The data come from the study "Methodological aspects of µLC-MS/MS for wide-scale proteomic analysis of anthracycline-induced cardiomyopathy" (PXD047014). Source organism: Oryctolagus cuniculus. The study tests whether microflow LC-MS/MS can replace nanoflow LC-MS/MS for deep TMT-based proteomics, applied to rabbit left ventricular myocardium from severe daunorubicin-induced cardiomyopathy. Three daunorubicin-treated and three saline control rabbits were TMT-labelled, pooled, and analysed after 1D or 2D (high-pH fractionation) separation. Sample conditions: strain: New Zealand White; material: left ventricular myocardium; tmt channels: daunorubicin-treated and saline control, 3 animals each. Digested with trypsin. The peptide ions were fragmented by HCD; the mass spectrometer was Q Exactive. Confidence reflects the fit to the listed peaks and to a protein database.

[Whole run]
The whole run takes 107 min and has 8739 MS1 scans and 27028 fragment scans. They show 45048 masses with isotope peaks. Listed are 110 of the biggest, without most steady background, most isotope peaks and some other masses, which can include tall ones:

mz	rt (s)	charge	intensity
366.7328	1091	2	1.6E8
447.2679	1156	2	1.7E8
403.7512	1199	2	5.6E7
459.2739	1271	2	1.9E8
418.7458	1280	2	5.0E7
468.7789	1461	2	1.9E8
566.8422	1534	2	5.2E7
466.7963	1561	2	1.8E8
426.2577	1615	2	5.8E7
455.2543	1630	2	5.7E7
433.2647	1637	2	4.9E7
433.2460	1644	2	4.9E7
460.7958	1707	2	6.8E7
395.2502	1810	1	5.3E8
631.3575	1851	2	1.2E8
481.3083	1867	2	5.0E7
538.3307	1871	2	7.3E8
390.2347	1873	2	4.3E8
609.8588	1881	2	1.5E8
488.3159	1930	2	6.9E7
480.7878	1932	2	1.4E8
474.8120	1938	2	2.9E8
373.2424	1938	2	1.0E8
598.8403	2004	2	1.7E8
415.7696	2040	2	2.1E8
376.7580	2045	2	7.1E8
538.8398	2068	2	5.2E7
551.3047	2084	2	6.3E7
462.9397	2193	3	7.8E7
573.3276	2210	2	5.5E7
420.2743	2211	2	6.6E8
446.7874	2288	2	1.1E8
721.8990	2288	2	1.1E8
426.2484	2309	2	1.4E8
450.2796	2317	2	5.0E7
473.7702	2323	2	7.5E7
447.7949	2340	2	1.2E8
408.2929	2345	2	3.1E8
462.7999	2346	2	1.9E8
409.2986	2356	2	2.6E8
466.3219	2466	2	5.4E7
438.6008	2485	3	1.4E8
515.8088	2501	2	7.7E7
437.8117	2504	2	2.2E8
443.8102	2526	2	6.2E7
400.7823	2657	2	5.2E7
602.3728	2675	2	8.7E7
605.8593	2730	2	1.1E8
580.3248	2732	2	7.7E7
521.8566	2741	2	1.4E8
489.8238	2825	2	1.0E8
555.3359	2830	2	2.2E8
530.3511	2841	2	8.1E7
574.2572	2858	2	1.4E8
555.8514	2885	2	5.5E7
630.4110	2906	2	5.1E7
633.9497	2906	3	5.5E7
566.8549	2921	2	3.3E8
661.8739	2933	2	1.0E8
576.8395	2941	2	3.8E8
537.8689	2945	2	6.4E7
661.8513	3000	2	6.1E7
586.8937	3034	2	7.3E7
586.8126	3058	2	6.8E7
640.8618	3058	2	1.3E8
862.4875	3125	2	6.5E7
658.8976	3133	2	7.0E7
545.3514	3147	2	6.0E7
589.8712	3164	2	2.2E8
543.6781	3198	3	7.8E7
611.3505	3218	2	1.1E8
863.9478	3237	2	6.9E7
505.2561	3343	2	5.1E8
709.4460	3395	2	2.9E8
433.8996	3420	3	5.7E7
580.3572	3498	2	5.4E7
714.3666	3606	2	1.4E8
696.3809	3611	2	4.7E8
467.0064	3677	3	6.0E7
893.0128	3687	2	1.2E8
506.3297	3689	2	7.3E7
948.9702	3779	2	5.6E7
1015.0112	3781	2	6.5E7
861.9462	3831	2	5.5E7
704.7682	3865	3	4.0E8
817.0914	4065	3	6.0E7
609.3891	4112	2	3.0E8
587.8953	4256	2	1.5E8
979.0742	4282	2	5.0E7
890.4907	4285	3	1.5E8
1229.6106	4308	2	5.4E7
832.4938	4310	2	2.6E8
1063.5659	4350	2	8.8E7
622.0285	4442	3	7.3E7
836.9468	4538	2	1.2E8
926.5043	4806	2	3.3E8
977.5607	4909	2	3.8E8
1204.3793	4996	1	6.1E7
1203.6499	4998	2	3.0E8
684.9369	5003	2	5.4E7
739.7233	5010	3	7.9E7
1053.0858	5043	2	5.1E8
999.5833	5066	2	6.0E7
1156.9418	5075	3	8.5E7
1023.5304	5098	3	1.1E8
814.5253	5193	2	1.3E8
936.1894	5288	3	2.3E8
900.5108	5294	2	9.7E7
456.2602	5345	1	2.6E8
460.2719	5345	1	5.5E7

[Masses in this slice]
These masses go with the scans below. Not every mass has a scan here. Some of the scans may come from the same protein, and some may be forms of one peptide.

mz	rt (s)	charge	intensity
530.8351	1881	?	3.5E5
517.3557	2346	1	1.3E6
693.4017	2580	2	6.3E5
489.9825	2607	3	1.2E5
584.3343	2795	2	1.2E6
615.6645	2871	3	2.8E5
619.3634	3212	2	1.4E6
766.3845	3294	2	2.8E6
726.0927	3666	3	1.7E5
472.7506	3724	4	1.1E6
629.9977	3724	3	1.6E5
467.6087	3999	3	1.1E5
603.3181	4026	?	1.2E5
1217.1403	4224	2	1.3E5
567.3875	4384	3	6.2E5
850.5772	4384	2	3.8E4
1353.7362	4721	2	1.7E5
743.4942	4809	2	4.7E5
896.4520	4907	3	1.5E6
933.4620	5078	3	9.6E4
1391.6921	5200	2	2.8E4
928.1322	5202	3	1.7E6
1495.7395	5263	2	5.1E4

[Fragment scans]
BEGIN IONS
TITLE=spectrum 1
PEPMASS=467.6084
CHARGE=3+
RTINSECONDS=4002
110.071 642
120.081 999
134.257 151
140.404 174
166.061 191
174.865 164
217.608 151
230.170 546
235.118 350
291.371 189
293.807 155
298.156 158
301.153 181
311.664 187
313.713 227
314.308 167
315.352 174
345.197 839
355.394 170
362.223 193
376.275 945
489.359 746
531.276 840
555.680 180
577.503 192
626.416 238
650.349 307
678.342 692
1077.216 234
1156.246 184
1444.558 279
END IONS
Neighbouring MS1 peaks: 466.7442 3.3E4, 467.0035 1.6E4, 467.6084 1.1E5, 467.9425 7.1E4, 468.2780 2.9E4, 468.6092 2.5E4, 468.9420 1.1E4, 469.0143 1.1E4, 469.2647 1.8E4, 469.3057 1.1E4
Putative peptide: [TMT6plex]-DWFPHIK[TMT6plex] [98%]
Source protein: Disco interacting C (DIP2C, G1STV8)
Fragment assignments: immonium H at 110.07 | immonium F at 120.08 | tag ion at 230.17 | internal PH at 235.12 | y_3^2+ at 313.71 | b_1 at 345.20 | y_1 at 376.28 | y_2 at 489.36 | b_2 at 531.28 | y_3 at 626.42 | a_3 at 650.35 | b_3 at 678.34

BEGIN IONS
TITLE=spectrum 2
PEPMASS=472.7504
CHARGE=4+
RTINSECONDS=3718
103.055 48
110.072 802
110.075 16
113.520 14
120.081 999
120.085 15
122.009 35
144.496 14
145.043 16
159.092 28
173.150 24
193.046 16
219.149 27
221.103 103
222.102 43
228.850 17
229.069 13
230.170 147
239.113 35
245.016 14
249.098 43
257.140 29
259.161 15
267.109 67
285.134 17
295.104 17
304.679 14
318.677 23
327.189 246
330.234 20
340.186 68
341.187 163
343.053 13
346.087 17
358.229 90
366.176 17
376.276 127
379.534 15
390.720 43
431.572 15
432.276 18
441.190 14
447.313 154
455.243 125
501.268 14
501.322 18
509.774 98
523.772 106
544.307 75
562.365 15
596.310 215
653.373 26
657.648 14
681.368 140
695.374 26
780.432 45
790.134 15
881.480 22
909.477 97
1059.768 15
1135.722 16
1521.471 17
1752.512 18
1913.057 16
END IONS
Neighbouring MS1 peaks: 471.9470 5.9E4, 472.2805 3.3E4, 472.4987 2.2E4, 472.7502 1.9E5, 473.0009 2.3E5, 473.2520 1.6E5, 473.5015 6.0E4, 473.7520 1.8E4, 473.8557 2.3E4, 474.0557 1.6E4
Putative peptide: [TMT6plex]-QWHVEHFVC[Methylthio]AK[TMT6plex] [99%]
Source protein: LIM and senescent cell antigen-like-containing domain protein (LIMS1, U3KNU3)
Fragment assignments: immonium H at 110.07 | immonium F at 120.08 | immonium W at 159.09 | tag ion at 230.17 | internal EH-28 at 239.11 | internal EH-18 at 249.10 | internal HF-28 at 257.14 | internal EH at 267.11 | internal HF at 285.13 | a_1 at 330.23 | b_3^2+ at 341.19 | b_1 at 358.23 | internal HVE at 366.18 | y_1 at 376.28 | b_4^2+ at 390.72 | y_2 at 447.31 | b_5^2+ at 455.24 | b_6^2+ at 523.77 | b_2 at 544.31 | y_3 at 596.31 | a_3 at 653.37 | b_3 at 681.37 | y_4 at 695.37 | b_4 at 780.43 | a_5 at 881.48 | b_5 at 909.48

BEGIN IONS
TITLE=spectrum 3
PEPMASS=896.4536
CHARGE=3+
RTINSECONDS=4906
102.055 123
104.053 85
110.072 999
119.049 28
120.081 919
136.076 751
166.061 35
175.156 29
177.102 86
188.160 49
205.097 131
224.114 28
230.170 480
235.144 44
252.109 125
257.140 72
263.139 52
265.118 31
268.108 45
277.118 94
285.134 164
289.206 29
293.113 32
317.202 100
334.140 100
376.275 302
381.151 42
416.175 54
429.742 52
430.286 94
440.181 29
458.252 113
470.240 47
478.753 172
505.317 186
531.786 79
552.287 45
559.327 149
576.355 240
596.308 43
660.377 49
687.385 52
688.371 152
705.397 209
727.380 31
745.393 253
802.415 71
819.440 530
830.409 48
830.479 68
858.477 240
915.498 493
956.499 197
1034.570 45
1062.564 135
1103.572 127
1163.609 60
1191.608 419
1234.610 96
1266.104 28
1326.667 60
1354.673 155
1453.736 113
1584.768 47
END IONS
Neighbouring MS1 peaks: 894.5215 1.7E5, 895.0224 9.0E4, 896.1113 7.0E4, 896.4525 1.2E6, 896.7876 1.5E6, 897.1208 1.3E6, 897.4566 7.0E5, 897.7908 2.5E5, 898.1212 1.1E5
Putative peptide: [TMT6plex]-SLEEGLGFEYVMFHNEAEK[TMT6plex] [99%]
Source protein: Acyl-coenzyme A thioesterase THEM4 (G1SNE5)
Fragment assignments: immonium E at 102.06 | immonium M at 104.05 | immonium H at 110.07 | immonium F at 120.08 | immonium Y at 136.08 | internal GF-28 at 177.10 | internal GF at 205.10 | internal HN-28 at 224.11 | tag ion at 230.17 | internal YV-28 at 235.14 | internal HN at 252.11 | internal FH-28 at 257.14 | internal YV at 263.14 | internal EY-28 at 265.12 | internal FE at 277.12 | internal FH at 285.13 | a_1 at 289.21 | internal EY at 293.11 | b_1 at 317.20 | internal GFE at 334.14 | y_1 at 376.28 | internal HNE at 381.15 | internal MFH at 416.18 | b_2 at 430.29 | internal FEY at 440.18 | y_6-17^2+ at 470.24 | y_6^2+ at 478.75 | y_2 at 505.32 | y_7^2+ at 552.29 | b_3 at 559.33 | y_3 at 576.36 | a_4 at 660.38 | y_4-18 at 687.39 | b_4 at 688.37 | y_4 at 705.40 | b_5-18 at 727.38 | b_5 at 745.39 | y_5-17 at 802.42 | y_5 at 819.44 | a_6 at 830.48 | b_6 at 858.48 | b_7 at 915.50 | y_6 at 956.50 | a_8 at 1034.57 | b_8 at 1062.56 | y_7 at 1103.57 | a_9 at 1163.61 | b_9 at 1191.61 | y_8 at 1234.61 | b_10 at 1354.67 | b_11 at 1453.74 | b_12 at 1584.77

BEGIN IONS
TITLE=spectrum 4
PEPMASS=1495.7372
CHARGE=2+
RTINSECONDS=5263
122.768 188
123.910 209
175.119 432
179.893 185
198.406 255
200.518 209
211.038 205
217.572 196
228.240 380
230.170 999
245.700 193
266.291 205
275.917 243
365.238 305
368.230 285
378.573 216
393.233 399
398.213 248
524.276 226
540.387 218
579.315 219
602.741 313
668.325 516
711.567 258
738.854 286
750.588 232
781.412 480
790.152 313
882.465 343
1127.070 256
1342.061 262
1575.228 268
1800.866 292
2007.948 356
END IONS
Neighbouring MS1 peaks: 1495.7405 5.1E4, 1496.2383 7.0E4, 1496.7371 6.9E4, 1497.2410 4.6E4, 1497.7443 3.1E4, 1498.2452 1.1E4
Putative peptide: [TMT6plex]-YMGSLTTPAC[Methylthio]SETVVWTVFQEPIR [90%]
Source protein: Carbonic anhydrase 4 (CA4, P48283)
Fragment assignments: y_1 at 175.12 | tag ion at 230.17 | a_1 at 365.24 | y_3-17 at 368.23 | b_1 at 393.23 | b_2 at 524.28 | b_4 at 668.33 | b_5 at 781.41 | b_6 at 882.47 | y_17 at 2007.95

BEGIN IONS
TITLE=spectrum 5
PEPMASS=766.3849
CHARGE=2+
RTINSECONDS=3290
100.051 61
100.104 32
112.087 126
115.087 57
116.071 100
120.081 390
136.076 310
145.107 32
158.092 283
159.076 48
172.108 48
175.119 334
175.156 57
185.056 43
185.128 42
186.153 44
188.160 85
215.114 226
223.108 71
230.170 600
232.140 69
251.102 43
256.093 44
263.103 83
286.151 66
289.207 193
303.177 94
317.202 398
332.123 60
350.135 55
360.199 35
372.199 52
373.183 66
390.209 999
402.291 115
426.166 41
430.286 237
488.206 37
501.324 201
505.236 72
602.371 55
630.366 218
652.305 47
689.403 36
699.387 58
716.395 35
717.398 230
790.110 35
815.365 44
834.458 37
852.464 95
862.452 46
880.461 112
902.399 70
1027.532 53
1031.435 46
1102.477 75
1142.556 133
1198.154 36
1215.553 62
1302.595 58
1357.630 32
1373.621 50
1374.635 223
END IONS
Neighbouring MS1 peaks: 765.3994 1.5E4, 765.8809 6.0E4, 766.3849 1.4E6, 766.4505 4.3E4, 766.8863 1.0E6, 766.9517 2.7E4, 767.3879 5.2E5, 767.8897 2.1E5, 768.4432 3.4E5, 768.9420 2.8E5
Putative peptide: [TMT6plex]-SLAESYFDSAGR [99%]
Source protein: Glutathione S-transferase LANCL1 (LANCL1, G1TE96)
Fragment assignments: immonium R-17 at 112.09 | immonium F at 120.08 | immonium Y at 136.08 | y_1-17 at 158.09 | internal SA at 159.08 | y_1 at 175.12 | internal LA at 185.13 | y_2-17 at 215.11 | internal SY-28 at 223.11 | tag ion at 230.17 | y_2 at 232.14 | internal SY at 251.10 | internal FD at 263.10 | y_3-17 at 286.15 | a_1 at 289.21 | y_3 at 303.18 | b_1 at 317.20 | internal FDS-18 at 332.12 | internal FDS at 350.14 | y_4-18 at 372.20 | y_4-17 at 373.18 | y_4 at 390.21 | a_2 at 402.29 | internal YFD at 426.17 | b_2 at 430.29 | y_5-17 at 488.21 | b_3 at 501.32 | y_5 at 505.24 | a_4 at 602.37 | b_4 at 630.37 | y_6 at 652.31 | a_5 at 689.40 | b_5-18 at 699.39 | b_5 at 717.40 | y_7 at 815.37 | a_6 at 852.46 | b_6-18 at 862.45 | b_6 at 880.46 | y_8 at 902.40 | b_7 at 1027.53 | y_9 at 1031.44 | y_10 at 1102.48 | b_8 at 1142.56 | y_11 at 1215.55

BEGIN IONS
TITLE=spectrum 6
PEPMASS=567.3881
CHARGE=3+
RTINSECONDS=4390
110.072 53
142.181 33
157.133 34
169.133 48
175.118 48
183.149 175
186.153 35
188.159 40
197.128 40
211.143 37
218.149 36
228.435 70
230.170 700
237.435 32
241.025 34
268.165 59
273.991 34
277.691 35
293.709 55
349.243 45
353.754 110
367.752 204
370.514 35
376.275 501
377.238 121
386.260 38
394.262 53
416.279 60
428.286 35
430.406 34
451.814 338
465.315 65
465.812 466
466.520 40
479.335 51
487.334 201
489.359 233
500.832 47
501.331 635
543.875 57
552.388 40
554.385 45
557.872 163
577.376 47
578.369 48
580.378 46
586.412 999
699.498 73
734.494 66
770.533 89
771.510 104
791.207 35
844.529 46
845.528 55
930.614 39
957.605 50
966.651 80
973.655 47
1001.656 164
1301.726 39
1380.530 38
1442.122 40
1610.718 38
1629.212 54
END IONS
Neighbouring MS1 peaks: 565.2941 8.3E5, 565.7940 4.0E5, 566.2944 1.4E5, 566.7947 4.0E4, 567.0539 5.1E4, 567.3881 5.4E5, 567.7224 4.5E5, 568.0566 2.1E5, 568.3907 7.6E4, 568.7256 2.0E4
Putative peptide: [TMT6plex]-FK[TMT6plex]PVAIPIK[TMT6plex] [99%]
Source protein: Desmoglein 2 (DSG2, G1SSW0)
Fragment assignments: internal PV-28 at 169.13 | internal IP-28 at 183.15 | internal PV at 197.13 | internal IP at 211.14 | tag ion at 230.17 | internal PVA at 268.17 | y_3^2+ at 293.71 | a_1 at 349.24 | b_2^2+ at 367.75 | y_1 at 376.28 | b_1 at 377.24 | b_3^2+ at 416.28 | b_4^2+ at 465.81 | y_2 at 489.36 | b_5^2+ at 501.33 | internal K[TMT6plex]PV at 554.39 | b_6^2+ at 557.87 | y_3 at 586.41 | y_4 at 699.50 | b_2 at 734.49 | y_5 at 770.53 | b_4 at 930.61 | y_7 at 966.65 | a_5 at 973.66 | b_5 at 1001.66

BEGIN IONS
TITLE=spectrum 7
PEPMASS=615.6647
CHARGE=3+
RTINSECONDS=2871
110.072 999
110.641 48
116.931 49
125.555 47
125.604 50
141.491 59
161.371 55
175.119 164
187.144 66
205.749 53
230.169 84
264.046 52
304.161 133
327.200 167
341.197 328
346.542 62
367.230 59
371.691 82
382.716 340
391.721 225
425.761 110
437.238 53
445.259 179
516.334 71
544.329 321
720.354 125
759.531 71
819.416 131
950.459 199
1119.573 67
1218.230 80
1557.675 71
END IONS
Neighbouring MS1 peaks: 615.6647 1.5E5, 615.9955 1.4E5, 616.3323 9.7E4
Putative peptide: [TMT6plex]-SQVHTIMVTSVEER [99%]
Source protein: A-kinase anchoring protein 12 (AKAP12, A0A5F9D6Z9)
Fragment assignments: immonium H at 110.07 | y_1 at 175.12 | tag ion at 230.17 | y_2 at 304.16 | b_4^2+ at 341.20 | b_5-18^2+ at 382.72 | b_5^2+ at 391.72 | b_2 at 445.26 | a_3 at 516.33 | b_3 at 544.33 | y_6 at 720.35 | y_7 at 819.42 | y_8 at 950.46

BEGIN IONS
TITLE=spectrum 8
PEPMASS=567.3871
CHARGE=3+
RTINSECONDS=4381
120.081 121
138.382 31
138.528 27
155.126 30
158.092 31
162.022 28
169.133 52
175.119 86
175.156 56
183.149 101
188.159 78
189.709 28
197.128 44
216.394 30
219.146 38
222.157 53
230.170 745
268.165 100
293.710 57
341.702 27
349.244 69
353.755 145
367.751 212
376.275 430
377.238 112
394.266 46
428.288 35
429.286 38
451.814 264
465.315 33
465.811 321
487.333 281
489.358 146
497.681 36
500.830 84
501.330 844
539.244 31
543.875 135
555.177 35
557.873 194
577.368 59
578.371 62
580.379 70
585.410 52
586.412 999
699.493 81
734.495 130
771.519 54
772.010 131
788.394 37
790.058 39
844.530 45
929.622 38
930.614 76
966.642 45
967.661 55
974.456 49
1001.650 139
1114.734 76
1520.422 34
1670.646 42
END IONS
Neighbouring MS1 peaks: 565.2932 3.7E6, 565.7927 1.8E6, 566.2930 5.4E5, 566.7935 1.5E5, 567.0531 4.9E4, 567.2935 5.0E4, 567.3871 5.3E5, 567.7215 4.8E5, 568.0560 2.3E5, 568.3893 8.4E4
The same precursor as scan 6 and at about the same time. Shared peaks include scan 6's b_5, b_5^2+, b_6^2+, y_1, y_2, y_3, y_3^2+ and y_4.
Putative peptide: [TMT6plex]-FK[TMT6plex]PVAIPIK[TMT6plex] [99%]
Source protein: Desmoglein 2 (DSG2, G1SSW0)
Fragment assignments: immonium F at 120.08 | internal PV-28 at 169.13 | internal PV at 197.13 | tag ion at 230.17 | internal PVA at 268.17 | y_3^2+ at 293.71 | a_1 at 349.24 | b_2^2+ at 367.75 | y_1 at 376.28 | b_1 at 377.24 | b_4^2+ at 465.81 | y_2 at 489.36 | b_5^2+ at 501.33 | b_6^2+ at 557.87 | y_3 at 586.41 | y_4 at 699.49 | b_2 at 734.50 | b_4 at 930.61 | b_5 at 1001.65 | b_6 at 1114.73

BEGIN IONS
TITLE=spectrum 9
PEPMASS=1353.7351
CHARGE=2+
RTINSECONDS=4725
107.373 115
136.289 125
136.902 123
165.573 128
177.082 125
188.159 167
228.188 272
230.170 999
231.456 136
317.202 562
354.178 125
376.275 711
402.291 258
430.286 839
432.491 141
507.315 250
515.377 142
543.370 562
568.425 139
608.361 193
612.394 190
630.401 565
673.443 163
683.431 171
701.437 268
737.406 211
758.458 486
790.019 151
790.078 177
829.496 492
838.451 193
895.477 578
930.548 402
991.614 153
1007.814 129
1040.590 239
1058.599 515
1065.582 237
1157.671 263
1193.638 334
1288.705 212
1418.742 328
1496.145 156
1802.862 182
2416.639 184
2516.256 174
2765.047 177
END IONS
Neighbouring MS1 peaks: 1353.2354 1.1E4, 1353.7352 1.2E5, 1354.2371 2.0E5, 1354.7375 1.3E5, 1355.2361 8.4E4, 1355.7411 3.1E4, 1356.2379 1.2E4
Putative peptide: [TMT6plex]-SLLSAGATQVMGPAGAGLGTETMK[TMT6plex] [99%]
Source protein: Desmoglein 2 (DSG2, G1SSW0)
Fragment assignments: tag ion at 230.17 | b_1 at 317.20 | internal PAGAG at 354.18 | y_1 at 376.28 | a_2 at 402.29 | b_2 at 430.29 | y_2 at 507.32 | a_3 at 515.38 | b_3 at 543.37 | y_3 at 608.36 | b_4-18 at 612.39 | b_4 at 630.40 | a_5 at 673.44 | b_5-18 at 683.43 | b_5 at 701.44 | y_4 at 737.41 | b_6 at 758.46 | b_7 at 829.50 | y_5 at 838.45 | y_6 at 895.48 | b_8 at 930.55 | b_9-18 at 1040.59 | b_9 at 1058.60 | y_8 at 1065.58 | b_10 at 1157.67 | y_10 at 1193.64 | b_11 at 1288.71 | y_13 at 1418.74

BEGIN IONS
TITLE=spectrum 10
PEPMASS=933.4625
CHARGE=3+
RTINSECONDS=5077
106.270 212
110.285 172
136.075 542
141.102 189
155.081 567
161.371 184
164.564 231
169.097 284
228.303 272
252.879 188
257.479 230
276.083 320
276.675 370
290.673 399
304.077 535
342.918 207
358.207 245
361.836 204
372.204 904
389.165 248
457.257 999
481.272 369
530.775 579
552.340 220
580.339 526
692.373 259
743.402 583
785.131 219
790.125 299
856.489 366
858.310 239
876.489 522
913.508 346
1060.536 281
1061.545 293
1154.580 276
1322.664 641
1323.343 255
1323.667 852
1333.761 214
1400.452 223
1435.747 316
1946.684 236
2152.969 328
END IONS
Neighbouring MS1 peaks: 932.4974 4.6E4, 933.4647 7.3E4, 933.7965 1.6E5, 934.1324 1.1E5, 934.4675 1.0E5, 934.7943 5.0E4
Putative peptide: [TMT6plex]-GHGVYLGM[Oxidation]PGC[Methylthio]LPAYDALAGEFIR [90%]
Source protein: Endoplasmic reticulum resident protein 29 (ERP29, G1SSL0)
Fragment assignments: immonium Y at 136.08 | internal PA-28 at 141.10 | internal PG at 155.08 | internal PA at 169.10 | b_4^2+ at 290.67 | internal PGC[Methylthio] at 304.08 | b_5^2+ at 372.20 | b_7^2+ at 457.26 | b_3 at 481.27 | b_8^2+ at 530.78 | a_4 at 552.34 | b_4 at 580.34 | y_6 at 692.37 | b_5 at 743.40 | b_6 at 856.49 | y_8 at 876.49 | b_7 at 913.51 | b_8 at 1060.54 | b_8 isotope at 1061.55 | y_10 at 1154.58 | y_12 at 1322.66 | y_12 isotope at 1323.67 | y_13 at 1435.75

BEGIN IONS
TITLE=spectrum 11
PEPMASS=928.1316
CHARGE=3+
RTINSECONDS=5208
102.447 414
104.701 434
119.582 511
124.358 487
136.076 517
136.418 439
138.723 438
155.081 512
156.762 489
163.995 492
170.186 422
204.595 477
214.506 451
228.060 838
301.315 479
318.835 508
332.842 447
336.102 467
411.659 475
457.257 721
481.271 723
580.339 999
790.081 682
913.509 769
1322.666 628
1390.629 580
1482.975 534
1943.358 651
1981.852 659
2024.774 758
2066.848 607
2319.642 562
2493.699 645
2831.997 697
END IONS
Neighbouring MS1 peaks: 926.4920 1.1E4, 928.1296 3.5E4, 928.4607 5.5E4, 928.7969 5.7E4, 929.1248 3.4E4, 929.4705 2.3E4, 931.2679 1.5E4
Compared with scan 10, the neutral mass is about 15.99 Da lighter. Recurring here: that scan's b_3, b_4, b_7, b_7^2+ and y_12.
Putative peptide: [TMT6plex]-GHGVYLGMPGC[Methylthio]LPAYDALAGEFIR [60%]
Source protein: Endoplasmic reticulum resident protein 29 (ERP29, G1SSL0), if the peptide is right
Fragment assignments: immonium Y at 136.08 | b_7^2+ at 457.26 | b_3 at 481.27 | b_4 at 580.34 | b_7 at 913.51 | y_12 at 1322.67

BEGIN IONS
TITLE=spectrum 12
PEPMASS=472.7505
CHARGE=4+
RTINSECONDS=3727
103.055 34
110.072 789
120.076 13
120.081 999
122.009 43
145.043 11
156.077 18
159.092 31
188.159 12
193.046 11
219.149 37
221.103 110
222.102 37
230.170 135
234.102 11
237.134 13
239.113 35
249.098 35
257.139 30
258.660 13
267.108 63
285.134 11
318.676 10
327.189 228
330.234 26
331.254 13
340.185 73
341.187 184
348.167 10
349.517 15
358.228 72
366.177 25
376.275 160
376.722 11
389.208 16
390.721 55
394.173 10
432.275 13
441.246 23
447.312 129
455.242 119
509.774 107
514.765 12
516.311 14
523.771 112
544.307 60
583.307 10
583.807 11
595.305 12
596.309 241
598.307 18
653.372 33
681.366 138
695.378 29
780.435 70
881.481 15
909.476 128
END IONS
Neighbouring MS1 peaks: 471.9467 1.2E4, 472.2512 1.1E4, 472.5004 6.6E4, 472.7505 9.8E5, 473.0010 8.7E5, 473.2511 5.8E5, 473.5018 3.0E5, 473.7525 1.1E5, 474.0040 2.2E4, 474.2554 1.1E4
The same precursor as scan 2 and at about the same time. Shared peaks include that scan's b_4^2+, b_5, b_5^2+, b_6^2+, y_1, y_2, y_3 and y_4.
Putative peptide: [TMT6plex]-QWHVEHFVC[Methylthio]AK[TMT6plex] [99%]
Source protein: LIM and senescent cell antigen-like-containing domain protein (LIMS1, U3KNU3)
Fragment assignments: immonium H at 110.07 | immonium F at 120.08 | immonium W at 159.09 | tag ion at 230.17 | internal HV at 237.13 | internal EH-28 at 239.11 | internal EH-18 at 249.10 | internal HF-28 at 257.14 | internal EH at 267.11 | internal HF at 285.13 | a_1 at 330.23 | b_3^2+ at 341.19 | internal HVE-18 at 348.17 | b_6^3+ at 349.52 | b_1 at 358.23 | internal HVE at 366.18 | y_1 at 376.28 | b_4^2+ at 390.72 | y_2 at 447.31 | b_5^2+ at 455.24 | b_6-18^2+ at 514.77 | a_2 at 516.31 | b_6^2+ at 523.77 | b_2 at 544.31 | y_8-18^2+ at 595.31 | y_3 at 596.31 | a_3 at 653.37 | b_3 at 681.37 | y_4 at 695.38 | b_4 at 780.44 | a_5 at 881.48 | b_5 at 909.48

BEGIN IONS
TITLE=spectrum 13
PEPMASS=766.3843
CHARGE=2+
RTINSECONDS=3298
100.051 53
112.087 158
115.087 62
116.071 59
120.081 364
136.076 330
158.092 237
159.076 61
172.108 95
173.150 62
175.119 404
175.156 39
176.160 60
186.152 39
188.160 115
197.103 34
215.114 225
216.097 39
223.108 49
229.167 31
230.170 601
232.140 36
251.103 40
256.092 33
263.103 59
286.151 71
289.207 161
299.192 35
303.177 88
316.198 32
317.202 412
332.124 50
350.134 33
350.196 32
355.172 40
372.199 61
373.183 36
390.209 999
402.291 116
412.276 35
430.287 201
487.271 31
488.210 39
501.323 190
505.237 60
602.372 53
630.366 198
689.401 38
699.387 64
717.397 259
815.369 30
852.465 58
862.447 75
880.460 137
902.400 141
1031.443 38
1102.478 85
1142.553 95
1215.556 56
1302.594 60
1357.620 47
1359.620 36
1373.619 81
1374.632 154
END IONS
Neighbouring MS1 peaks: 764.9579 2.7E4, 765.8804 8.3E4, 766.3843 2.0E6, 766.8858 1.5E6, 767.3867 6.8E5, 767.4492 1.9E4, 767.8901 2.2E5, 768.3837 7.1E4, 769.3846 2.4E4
Same precursor as scan 5 and at about the same time. Shared peaks include that scan's y_3, y_4, y_5, y_7, y_8, y_9, y_10 and y_11.
Putative peptide: [TMT6plex]-SLAESYFDSAGR [99%]
Source protein: Glutathione S-transferase LANCL1 (LANCL1, G1TE96)
Fragment assignments: immonium R-17 at 112.09 | immonium F at 120.08 | immonium Y at 136.08 | y_1-17 at 158.09 | internal SA at 159.08 | y_1 at 175.12 | y_2-17 at 215.11 | internal SAG at 216.10 | internal SY-28 at 223.11 | tag ion at 230.17 | y_2 at 232.14 | internal SY at 251.10 | internal FD at 263.10 | y_3-17 at 286.15 | a_1 at 289.21 | y_3 at 303.18 | b_1 at 317.20 | internal FDS-18 at 332.12 | internal FDS at 350.13 | y_4-18 at 372.20 | y_4-17 at 373.18 | y_4 at 390.21 | a_2 at 402.29 | b_2-18 at 412.28 | b_2 at 430.29 | y_5-17 at 488.21 | b_3 at 501.32 | y_5 at 505.24 | a_4 at 602.37 | b_4 at 630.37 | a_5 at 689.40 | b_5-18 at 699.39 | b_5 at 717.40 | y_7 at 815.37 | a_6 at 852.47 | b_6-18 at 862.45 | b_6 at 880.46 | y_8 at 902.40 | y_9 at 1031.44 | y_10 at 1102.48 | b_8 at 1142.55 | y_11 at 1215.56

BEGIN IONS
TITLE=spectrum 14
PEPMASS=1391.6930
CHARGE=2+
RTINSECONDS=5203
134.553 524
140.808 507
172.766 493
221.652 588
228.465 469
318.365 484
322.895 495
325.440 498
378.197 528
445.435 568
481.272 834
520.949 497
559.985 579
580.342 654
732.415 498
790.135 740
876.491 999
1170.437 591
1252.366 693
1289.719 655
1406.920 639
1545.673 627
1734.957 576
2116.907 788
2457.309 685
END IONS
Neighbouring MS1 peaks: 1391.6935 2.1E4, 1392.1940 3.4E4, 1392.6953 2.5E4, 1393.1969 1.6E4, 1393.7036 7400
Relative to scan 10, this peptide measures about 15.99 Da lighter. The peaks in common include scan 10's b_3, b_4 and y_8.
Putative peptide: [TMT6plex]-GHGVYLGMPGC[Methylthio]LPAYDALAGEFIR [60%]
Source protein: Endoplasmic reticulum resident protein 29 (ERP29, G1SSL0), if the peptide is right
Fragment assignments: b_3 at 481.27 | b_4 at 580.34 | y_8 at 876.49

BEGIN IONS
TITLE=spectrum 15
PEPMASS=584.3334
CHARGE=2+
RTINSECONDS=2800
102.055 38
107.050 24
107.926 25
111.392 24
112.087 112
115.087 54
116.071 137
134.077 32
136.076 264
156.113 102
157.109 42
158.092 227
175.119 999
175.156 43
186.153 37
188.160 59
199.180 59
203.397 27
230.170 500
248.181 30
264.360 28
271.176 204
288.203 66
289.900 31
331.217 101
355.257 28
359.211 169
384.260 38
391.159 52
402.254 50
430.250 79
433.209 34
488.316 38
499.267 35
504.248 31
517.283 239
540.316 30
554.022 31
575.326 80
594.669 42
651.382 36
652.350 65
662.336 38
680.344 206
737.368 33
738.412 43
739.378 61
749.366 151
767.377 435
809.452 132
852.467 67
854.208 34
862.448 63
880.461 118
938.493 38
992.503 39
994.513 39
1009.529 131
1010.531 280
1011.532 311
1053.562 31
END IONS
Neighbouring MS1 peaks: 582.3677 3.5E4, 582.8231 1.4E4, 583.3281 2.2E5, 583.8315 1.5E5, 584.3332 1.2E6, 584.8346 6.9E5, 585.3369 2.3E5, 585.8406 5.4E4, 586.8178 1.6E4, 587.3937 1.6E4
Putative peptide: [TMT6plex]-EASYSLIR [99%]
Source protein: Heterochromatin protein 1-binding protein 3 (HP1BP3, A0A5F9CYK3)
Fragment assignments: immonium E at 102.06 | immonium R-17 at 112.09 | immonium Y at 136.08 | y_1-18 at 157.11 | y_1-17 at 158.09 | y_1 at 175.12 | tag ion at 230.17 | y_2-17 at 271.18 | y_2 at 288.20 | a_1 at 331.22 | b_1 at 359.21 | y_3-17 at 384.26 | a_2 at 402.25 | b_2 at 430.25 | y_4 at 488.32 | b_3-18 at 499.27 | b_3 at 517.28 | prec-18^2+ at 575.33 | y_5 at 651.38 | a_4 at 652.35 | b_4-18 at 662.34 | b_4 at 680.34 | y_6 at 738.41 | a_5 at 739.38 | b_5-18 at 749.37 | b_5 at 767.38 | y_7 at 809.45 | a_6 at 852.47 | b_6-18 at 862.45 | b_6 at 880.46

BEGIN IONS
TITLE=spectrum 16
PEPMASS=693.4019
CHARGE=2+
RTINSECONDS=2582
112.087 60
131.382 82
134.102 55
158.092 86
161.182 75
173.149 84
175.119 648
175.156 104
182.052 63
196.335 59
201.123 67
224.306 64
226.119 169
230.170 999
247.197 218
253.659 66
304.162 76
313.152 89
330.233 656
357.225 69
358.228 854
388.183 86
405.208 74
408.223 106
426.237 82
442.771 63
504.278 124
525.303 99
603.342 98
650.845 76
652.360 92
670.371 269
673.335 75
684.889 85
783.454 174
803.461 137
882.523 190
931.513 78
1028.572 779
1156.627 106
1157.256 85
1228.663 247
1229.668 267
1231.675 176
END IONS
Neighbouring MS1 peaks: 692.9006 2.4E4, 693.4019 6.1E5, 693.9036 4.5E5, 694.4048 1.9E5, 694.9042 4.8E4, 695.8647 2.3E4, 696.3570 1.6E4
Putative peptide: [TMT6plex]-QPQSLVVTER [99%]
Source protein: Desmoglein 2 (DSG2, G1SSW0)
Fragment assignments: immonium R-17 at 112.09 | y_1-17 at 158.09 | y_1 at 175.12 | internal SL at 201.12 | internal PQ at 226.12 | tag ion at 230.17 | y_2 at 304.16 | internal PQS at 313.15 | a_1 at 330.23 | b_1 at 358.23 | y_3-17 at 388.18 | y_3 at 405.21 | internal PQSL at 426.24 | y_4 at 504.28 | internal PQSLV at 525.30 | y_5 at 603.34 | b_4-18 at 652.36 | b_4 at 670.37 | prec-17^2+ at 684.89 | b_5 at 783.45 | y_7 at 803.46 | b_6 at 882.52 | y_8 at 931.51 | y_9 at 1028.57

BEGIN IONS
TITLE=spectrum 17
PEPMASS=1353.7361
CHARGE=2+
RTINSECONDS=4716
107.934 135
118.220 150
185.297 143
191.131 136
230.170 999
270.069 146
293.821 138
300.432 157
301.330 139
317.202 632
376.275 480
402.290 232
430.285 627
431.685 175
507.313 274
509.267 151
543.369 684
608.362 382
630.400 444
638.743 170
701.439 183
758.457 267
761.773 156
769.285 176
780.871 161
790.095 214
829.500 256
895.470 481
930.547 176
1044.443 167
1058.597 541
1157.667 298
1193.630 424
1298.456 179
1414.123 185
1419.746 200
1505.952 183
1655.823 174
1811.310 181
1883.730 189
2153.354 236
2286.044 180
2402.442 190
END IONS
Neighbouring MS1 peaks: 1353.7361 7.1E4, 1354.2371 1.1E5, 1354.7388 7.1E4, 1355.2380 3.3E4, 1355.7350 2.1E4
Same precursor as scan 9 and at about the same time. Shared peaks include scan 9's b_8, b_9, b_10, y_1, y_2, y_3, y_6 and y_10.
Putative peptide: [TMT6plex]-SLLSAGATQVMGPAGAGLGTETMK[TMT6plex] [99%]
Source protein: Desmoglein 2 (DSG2, G1SSW0)
Fragment assignments: tag ion at 230.17 | b_1 at 317.20 | y_1 at 376.28 | a_2 at 402.29 | b_2 at 430.29 | y_2 at 507.31 | b_3 at 543.37 | y_3 at 608.36 | b_4 at 630.40 | b_5 at 701.44 | b_6 at 758.46 | b_7 at 829.50 | y_6 at 895.47 | b_8 at 930.55 | b_9 at 1058.60 | b_10 at 1157.67 | y_10 at 1193.63

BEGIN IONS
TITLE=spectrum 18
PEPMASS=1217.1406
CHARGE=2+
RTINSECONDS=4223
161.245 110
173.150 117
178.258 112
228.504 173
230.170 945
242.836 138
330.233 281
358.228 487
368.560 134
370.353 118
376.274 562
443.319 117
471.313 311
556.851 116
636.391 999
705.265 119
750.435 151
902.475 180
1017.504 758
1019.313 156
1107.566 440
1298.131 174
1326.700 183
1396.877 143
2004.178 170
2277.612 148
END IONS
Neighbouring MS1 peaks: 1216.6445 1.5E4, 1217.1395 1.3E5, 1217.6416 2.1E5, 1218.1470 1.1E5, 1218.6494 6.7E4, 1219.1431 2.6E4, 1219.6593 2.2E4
Putative peptide: [TMT6plex]-QLTSNEDLPVPMENPYK[TMT6plex] [99%]
Source protein: Small ribosomal subunit protein bS18m (MRPS18C, A0A5F9DMH5)
Fragment assignments: tag ion at 230.17 | a_1 at 330.23 | b_1 at 358.23 | y_1 at 376.27 | a_2 at 443.32 | b_2 at 471.31 | y_3 at 636.39 | y_4 at 750.44 | b_6 at 902.48 | b_7 at 1017.50 | y_7 at 1107.57 | b_10 at 1326.70

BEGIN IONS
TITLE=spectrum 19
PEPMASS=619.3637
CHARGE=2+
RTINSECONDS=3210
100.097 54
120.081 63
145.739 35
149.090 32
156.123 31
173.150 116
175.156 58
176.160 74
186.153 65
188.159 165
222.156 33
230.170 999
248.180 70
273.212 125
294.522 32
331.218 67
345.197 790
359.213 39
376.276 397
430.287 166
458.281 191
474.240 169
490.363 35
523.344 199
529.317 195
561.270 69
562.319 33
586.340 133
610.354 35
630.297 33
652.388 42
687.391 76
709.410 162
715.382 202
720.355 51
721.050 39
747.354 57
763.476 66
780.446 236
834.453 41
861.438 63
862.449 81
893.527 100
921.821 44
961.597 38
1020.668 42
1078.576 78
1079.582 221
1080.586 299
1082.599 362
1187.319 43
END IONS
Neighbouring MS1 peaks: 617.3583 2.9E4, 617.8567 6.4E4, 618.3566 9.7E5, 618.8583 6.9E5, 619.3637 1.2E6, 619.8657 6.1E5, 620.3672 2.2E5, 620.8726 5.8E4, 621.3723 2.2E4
Putative peptide: [TMT6plex]-DIAGEFK[TMT6plex] [99%]
Source protein: Atlastin GTPase 3 (ATL3, G1TF32)
Fragment assignments: immonium F at 120.08 | tag ion at 230.17 | b_1 at 345.20 | y_1 at 376.28 | a_2 at 430.29 | b_2 at 458.28 | y_2 at 523.34 | b_3 at 529.32 | b_4 at 586.34 | prec-18^2+ at 610.35 | y_3 at 652.39 | a_5 at 687.39 | y_4 at 709.41 | b_5 at 715.38 | y_5 at 780.45 | a_6 at 834.45 | b_6 at 862.45 | y_6 at 893.53

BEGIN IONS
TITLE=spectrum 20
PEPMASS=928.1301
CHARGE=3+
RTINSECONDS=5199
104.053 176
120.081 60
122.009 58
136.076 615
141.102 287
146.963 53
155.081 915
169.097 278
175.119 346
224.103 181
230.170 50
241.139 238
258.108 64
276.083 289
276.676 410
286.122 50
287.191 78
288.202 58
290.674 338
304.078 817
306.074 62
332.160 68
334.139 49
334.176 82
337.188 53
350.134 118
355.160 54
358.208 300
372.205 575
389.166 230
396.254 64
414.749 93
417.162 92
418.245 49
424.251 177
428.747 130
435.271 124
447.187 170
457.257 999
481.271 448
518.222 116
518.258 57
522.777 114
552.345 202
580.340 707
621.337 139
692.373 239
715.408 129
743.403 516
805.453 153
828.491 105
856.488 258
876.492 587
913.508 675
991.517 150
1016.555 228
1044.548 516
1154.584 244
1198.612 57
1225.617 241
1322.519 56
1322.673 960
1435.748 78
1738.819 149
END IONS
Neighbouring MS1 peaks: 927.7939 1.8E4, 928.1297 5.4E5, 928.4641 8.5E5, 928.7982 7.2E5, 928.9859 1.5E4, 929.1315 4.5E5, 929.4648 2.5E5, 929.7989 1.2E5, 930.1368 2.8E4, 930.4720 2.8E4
Relative to scan 10, this peptide measures about 16.00 Da lighter. Shared peaks include scan 10's b_6, b_7, b_7^2+, y_6, y_8, y_10, y_12 and y_13. Shifted by that mass, divided by the ion's charge: scan 10's b_8 to 1044.55, b_8^2+ to 522.78.
Putative peptide: [TMT6plex]-GHGVYLGMPGC[Methylthio]LPAYDALAGEFIR [99%]
Source protein: Endoplasmic reticulum resident protein 29 (ERP29, G1SSL0)
Fragment assignments: immonium M at 104.05 | immonium F at 120.08 | immonium Y at 136.08 | internal PA-28 at 141.10 | internal PG at 155.08 | internal PA at 169.10 | y_1 at 175.12 | tag ion at 230.17 | b_3^2+ at 241.14 | internal AGE at 258.11 | internal GMP at 286.12 | b_1 at 287.19 | y_2 at 288.20 | b_4^2+ at 290.67 | internal PGC[Methylthio] at 304.08 | internal PAY at 332.16 | internal GEF at 334.14 | internal YLG at 334.18 | internal AYD at 350.13 | b_5^2+ at 372.21 | a_2 at 396.25 | internal PGC[Methylthio]L at 417.16 | y_3-17 at 418.25 | b_2 at 424.25 | b_6^2+ at 428.75 | y_3 at 435.27 | internal PAYD at 447.19 | b_7^2+ at 457.26 | b_3 at 481.27 | internal PAYDA at 518.22 | b_8^2+ at 522.78 | a_4 at 552.35 | b_4 at 580.34 | y_5 at 621.34 | y_6 at 692.37 | a_5 at 715.41 | b_5 at 743.40 | y_7 at 805.45 | a_6 at 828.49 | b_6 at 856.49 | y_8 at 876.49 | b_7 at 913.51 | y_9 at 991.52 | a_8 at 1016.56 | b_8 at 1044.55 | y_10 at 1154.58 | b_10 at 1198.61 | y_11 at 1225.62 | y_12 at 1322.67 | y_13 at 1435.75 | y_16 at 1738.82

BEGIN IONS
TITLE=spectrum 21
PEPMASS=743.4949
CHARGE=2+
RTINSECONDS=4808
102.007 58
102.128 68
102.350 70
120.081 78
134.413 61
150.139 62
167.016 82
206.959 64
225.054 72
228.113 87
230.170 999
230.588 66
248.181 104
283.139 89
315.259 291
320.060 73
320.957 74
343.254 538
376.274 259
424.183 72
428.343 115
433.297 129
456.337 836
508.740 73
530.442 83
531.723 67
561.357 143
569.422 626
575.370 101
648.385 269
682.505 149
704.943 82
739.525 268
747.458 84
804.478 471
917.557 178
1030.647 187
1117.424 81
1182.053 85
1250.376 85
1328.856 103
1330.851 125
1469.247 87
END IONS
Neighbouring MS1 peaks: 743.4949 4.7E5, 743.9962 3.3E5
Putative peptide: [TMT6plex]-LLLILM[Oxidation]PAK[TMT6plex] [50%]
Source protein: Anion exchange protein 3 (SLC4A3, O18917), if the peptide is right
Fragment assignments: tag ion at 230.17 | a_1 at 315.26 | b_1 at 343.25 | y_1 at 376.27 | a_2 at 428.34 | b_2 at 456.34 | b_3 at 569.42 | b_4 at 682.51 | y_5 at 804.48 | y_6 at 917.56 | y_7 at 1030.65

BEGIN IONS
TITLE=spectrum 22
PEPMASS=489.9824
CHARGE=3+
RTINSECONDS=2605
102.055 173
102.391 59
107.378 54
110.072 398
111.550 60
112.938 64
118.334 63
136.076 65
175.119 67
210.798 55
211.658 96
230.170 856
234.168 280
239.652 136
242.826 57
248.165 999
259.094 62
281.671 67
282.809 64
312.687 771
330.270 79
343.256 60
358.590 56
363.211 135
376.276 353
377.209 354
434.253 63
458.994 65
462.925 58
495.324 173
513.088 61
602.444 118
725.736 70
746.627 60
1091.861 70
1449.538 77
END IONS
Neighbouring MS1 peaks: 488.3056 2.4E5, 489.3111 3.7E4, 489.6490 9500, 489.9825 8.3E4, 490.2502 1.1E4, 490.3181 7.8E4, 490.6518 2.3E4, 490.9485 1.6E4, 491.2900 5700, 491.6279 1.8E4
Putative peptide: [TMT6plex]-KHEELIIK[TMT6plex] [35%] / K[TMT6plex]HEELIIK[TMT6plex] [25%]
Source protein: Coiled-coil domain-containing protein 141 (CCDC141, G1TCQ3), if the peptide is right
Fragment assignments (first sequence): immonium E at 102.06 | immonium H at 110.07 | tag ion at 230.17 | b_2-17^2+ at 239.65 | b_2^2+ at 248.17 | internal EE at 259.09 | b_3^2+ at 312.69 | a_1 at 330.27 | y_1 at 376.28 | b_4^2+ at 377.21 | b_2 at 495.32 | y_3 at 602.44

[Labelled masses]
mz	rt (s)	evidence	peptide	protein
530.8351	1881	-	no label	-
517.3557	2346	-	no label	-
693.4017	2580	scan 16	[TMT6plex]-QPQSLVVTER	DSG2
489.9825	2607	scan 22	[TMT6plex]-KHEELIIK[TMT6plex] (only a guess)	CCDC141, if the peptide is right
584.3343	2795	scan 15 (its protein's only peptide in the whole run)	[TMT6plex]-EASYSLIR	HP1BP3 (rests on one peptide)
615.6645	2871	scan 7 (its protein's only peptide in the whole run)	[TMT6plex]-SQVHTIMVTSVEER	AKAP12 (rests on one peptide)
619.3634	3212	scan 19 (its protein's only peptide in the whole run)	[TMT6plex]-DIAGEFK[TMT6plex]	ATL3 (rests on one peptide)
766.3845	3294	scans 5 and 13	[TMT6plex]-SLAESYFDSAGR	LANCL1
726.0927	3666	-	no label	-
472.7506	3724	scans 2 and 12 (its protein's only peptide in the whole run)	[TMT6plex]-QWHVEHFVC[Methylthio]AK[TMT6plex]	LIMS1 (rests on one peptide)
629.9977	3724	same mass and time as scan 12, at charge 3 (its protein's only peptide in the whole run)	[TMT6plex]-QWHVEHFVC[Methylthio]AK[TMT6plex]	LIMS1 (rests on one peptide)
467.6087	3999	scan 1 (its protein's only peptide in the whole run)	[TMT6plex]-DWFPHIK[TMT6plex]	DIP2C (rests on one peptide)
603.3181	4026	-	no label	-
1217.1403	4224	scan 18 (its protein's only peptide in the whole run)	[TMT6plex]-QLTSNEDLPVPMENPYK[TMT6plex]	MRPS18C (rests on one peptide)
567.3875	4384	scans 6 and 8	[TMT6plex]-FK[TMT6plex]PVAIPIK[TMT6plex]	DSG2
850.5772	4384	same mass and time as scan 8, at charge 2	[TMT6plex]-FK[TMT6plex]PVAIPIK[TMT6plex]	DSG2
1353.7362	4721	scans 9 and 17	[TMT6plex]-SLLSAGATQVMGPAGAGLGTETMK[TMT6plex]	DSG2
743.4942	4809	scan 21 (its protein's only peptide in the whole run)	[TMT6plex]-LLLILM[Oxidation]PAK[TMT6plex] (uncertain)	SLC4A3, if the peptide is right (rests on one peptide)
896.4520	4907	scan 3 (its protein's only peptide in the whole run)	[TMT6plex]-SLEEGLGFEYVMFHNEAEK[TMT6plex]	Acyl-coenzyme A thioesterase THEM4 (G1SNE5) (rests on one peptide)
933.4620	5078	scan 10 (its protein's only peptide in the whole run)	[TMT6plex]-GHGVYLGM[Oxidation]PGC[Methylthio]LPAYDALAGEFIR	ERP29 (rests on one peptide)
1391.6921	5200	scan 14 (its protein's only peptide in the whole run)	[TMT6plex]-GHGVYLGMPGC[Methylthio]LPAYDALAGEFIR (uncertain)	ERP29, if the peptide is right (rests on one peptide)
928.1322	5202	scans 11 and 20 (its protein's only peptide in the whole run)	[TMT6plex]-GHGVYLGMPGC[Methylthio]LPAYDALAGEFIR	ERP29 (rests on one peptide)
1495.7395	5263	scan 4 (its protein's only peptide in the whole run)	[TMT6plex]-YMGSLTTPAC[Methylthio]SETVVWTVFQEPIR	CA4 (rests on one peptide)

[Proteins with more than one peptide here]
- Scans 6, 8, 9, 16 and 17: 3 peptides of Desmoglein 2 (DSG2, G1SSW0). These scans cover residues 367-375, 723-746 and 957-966 of its 1119 residues.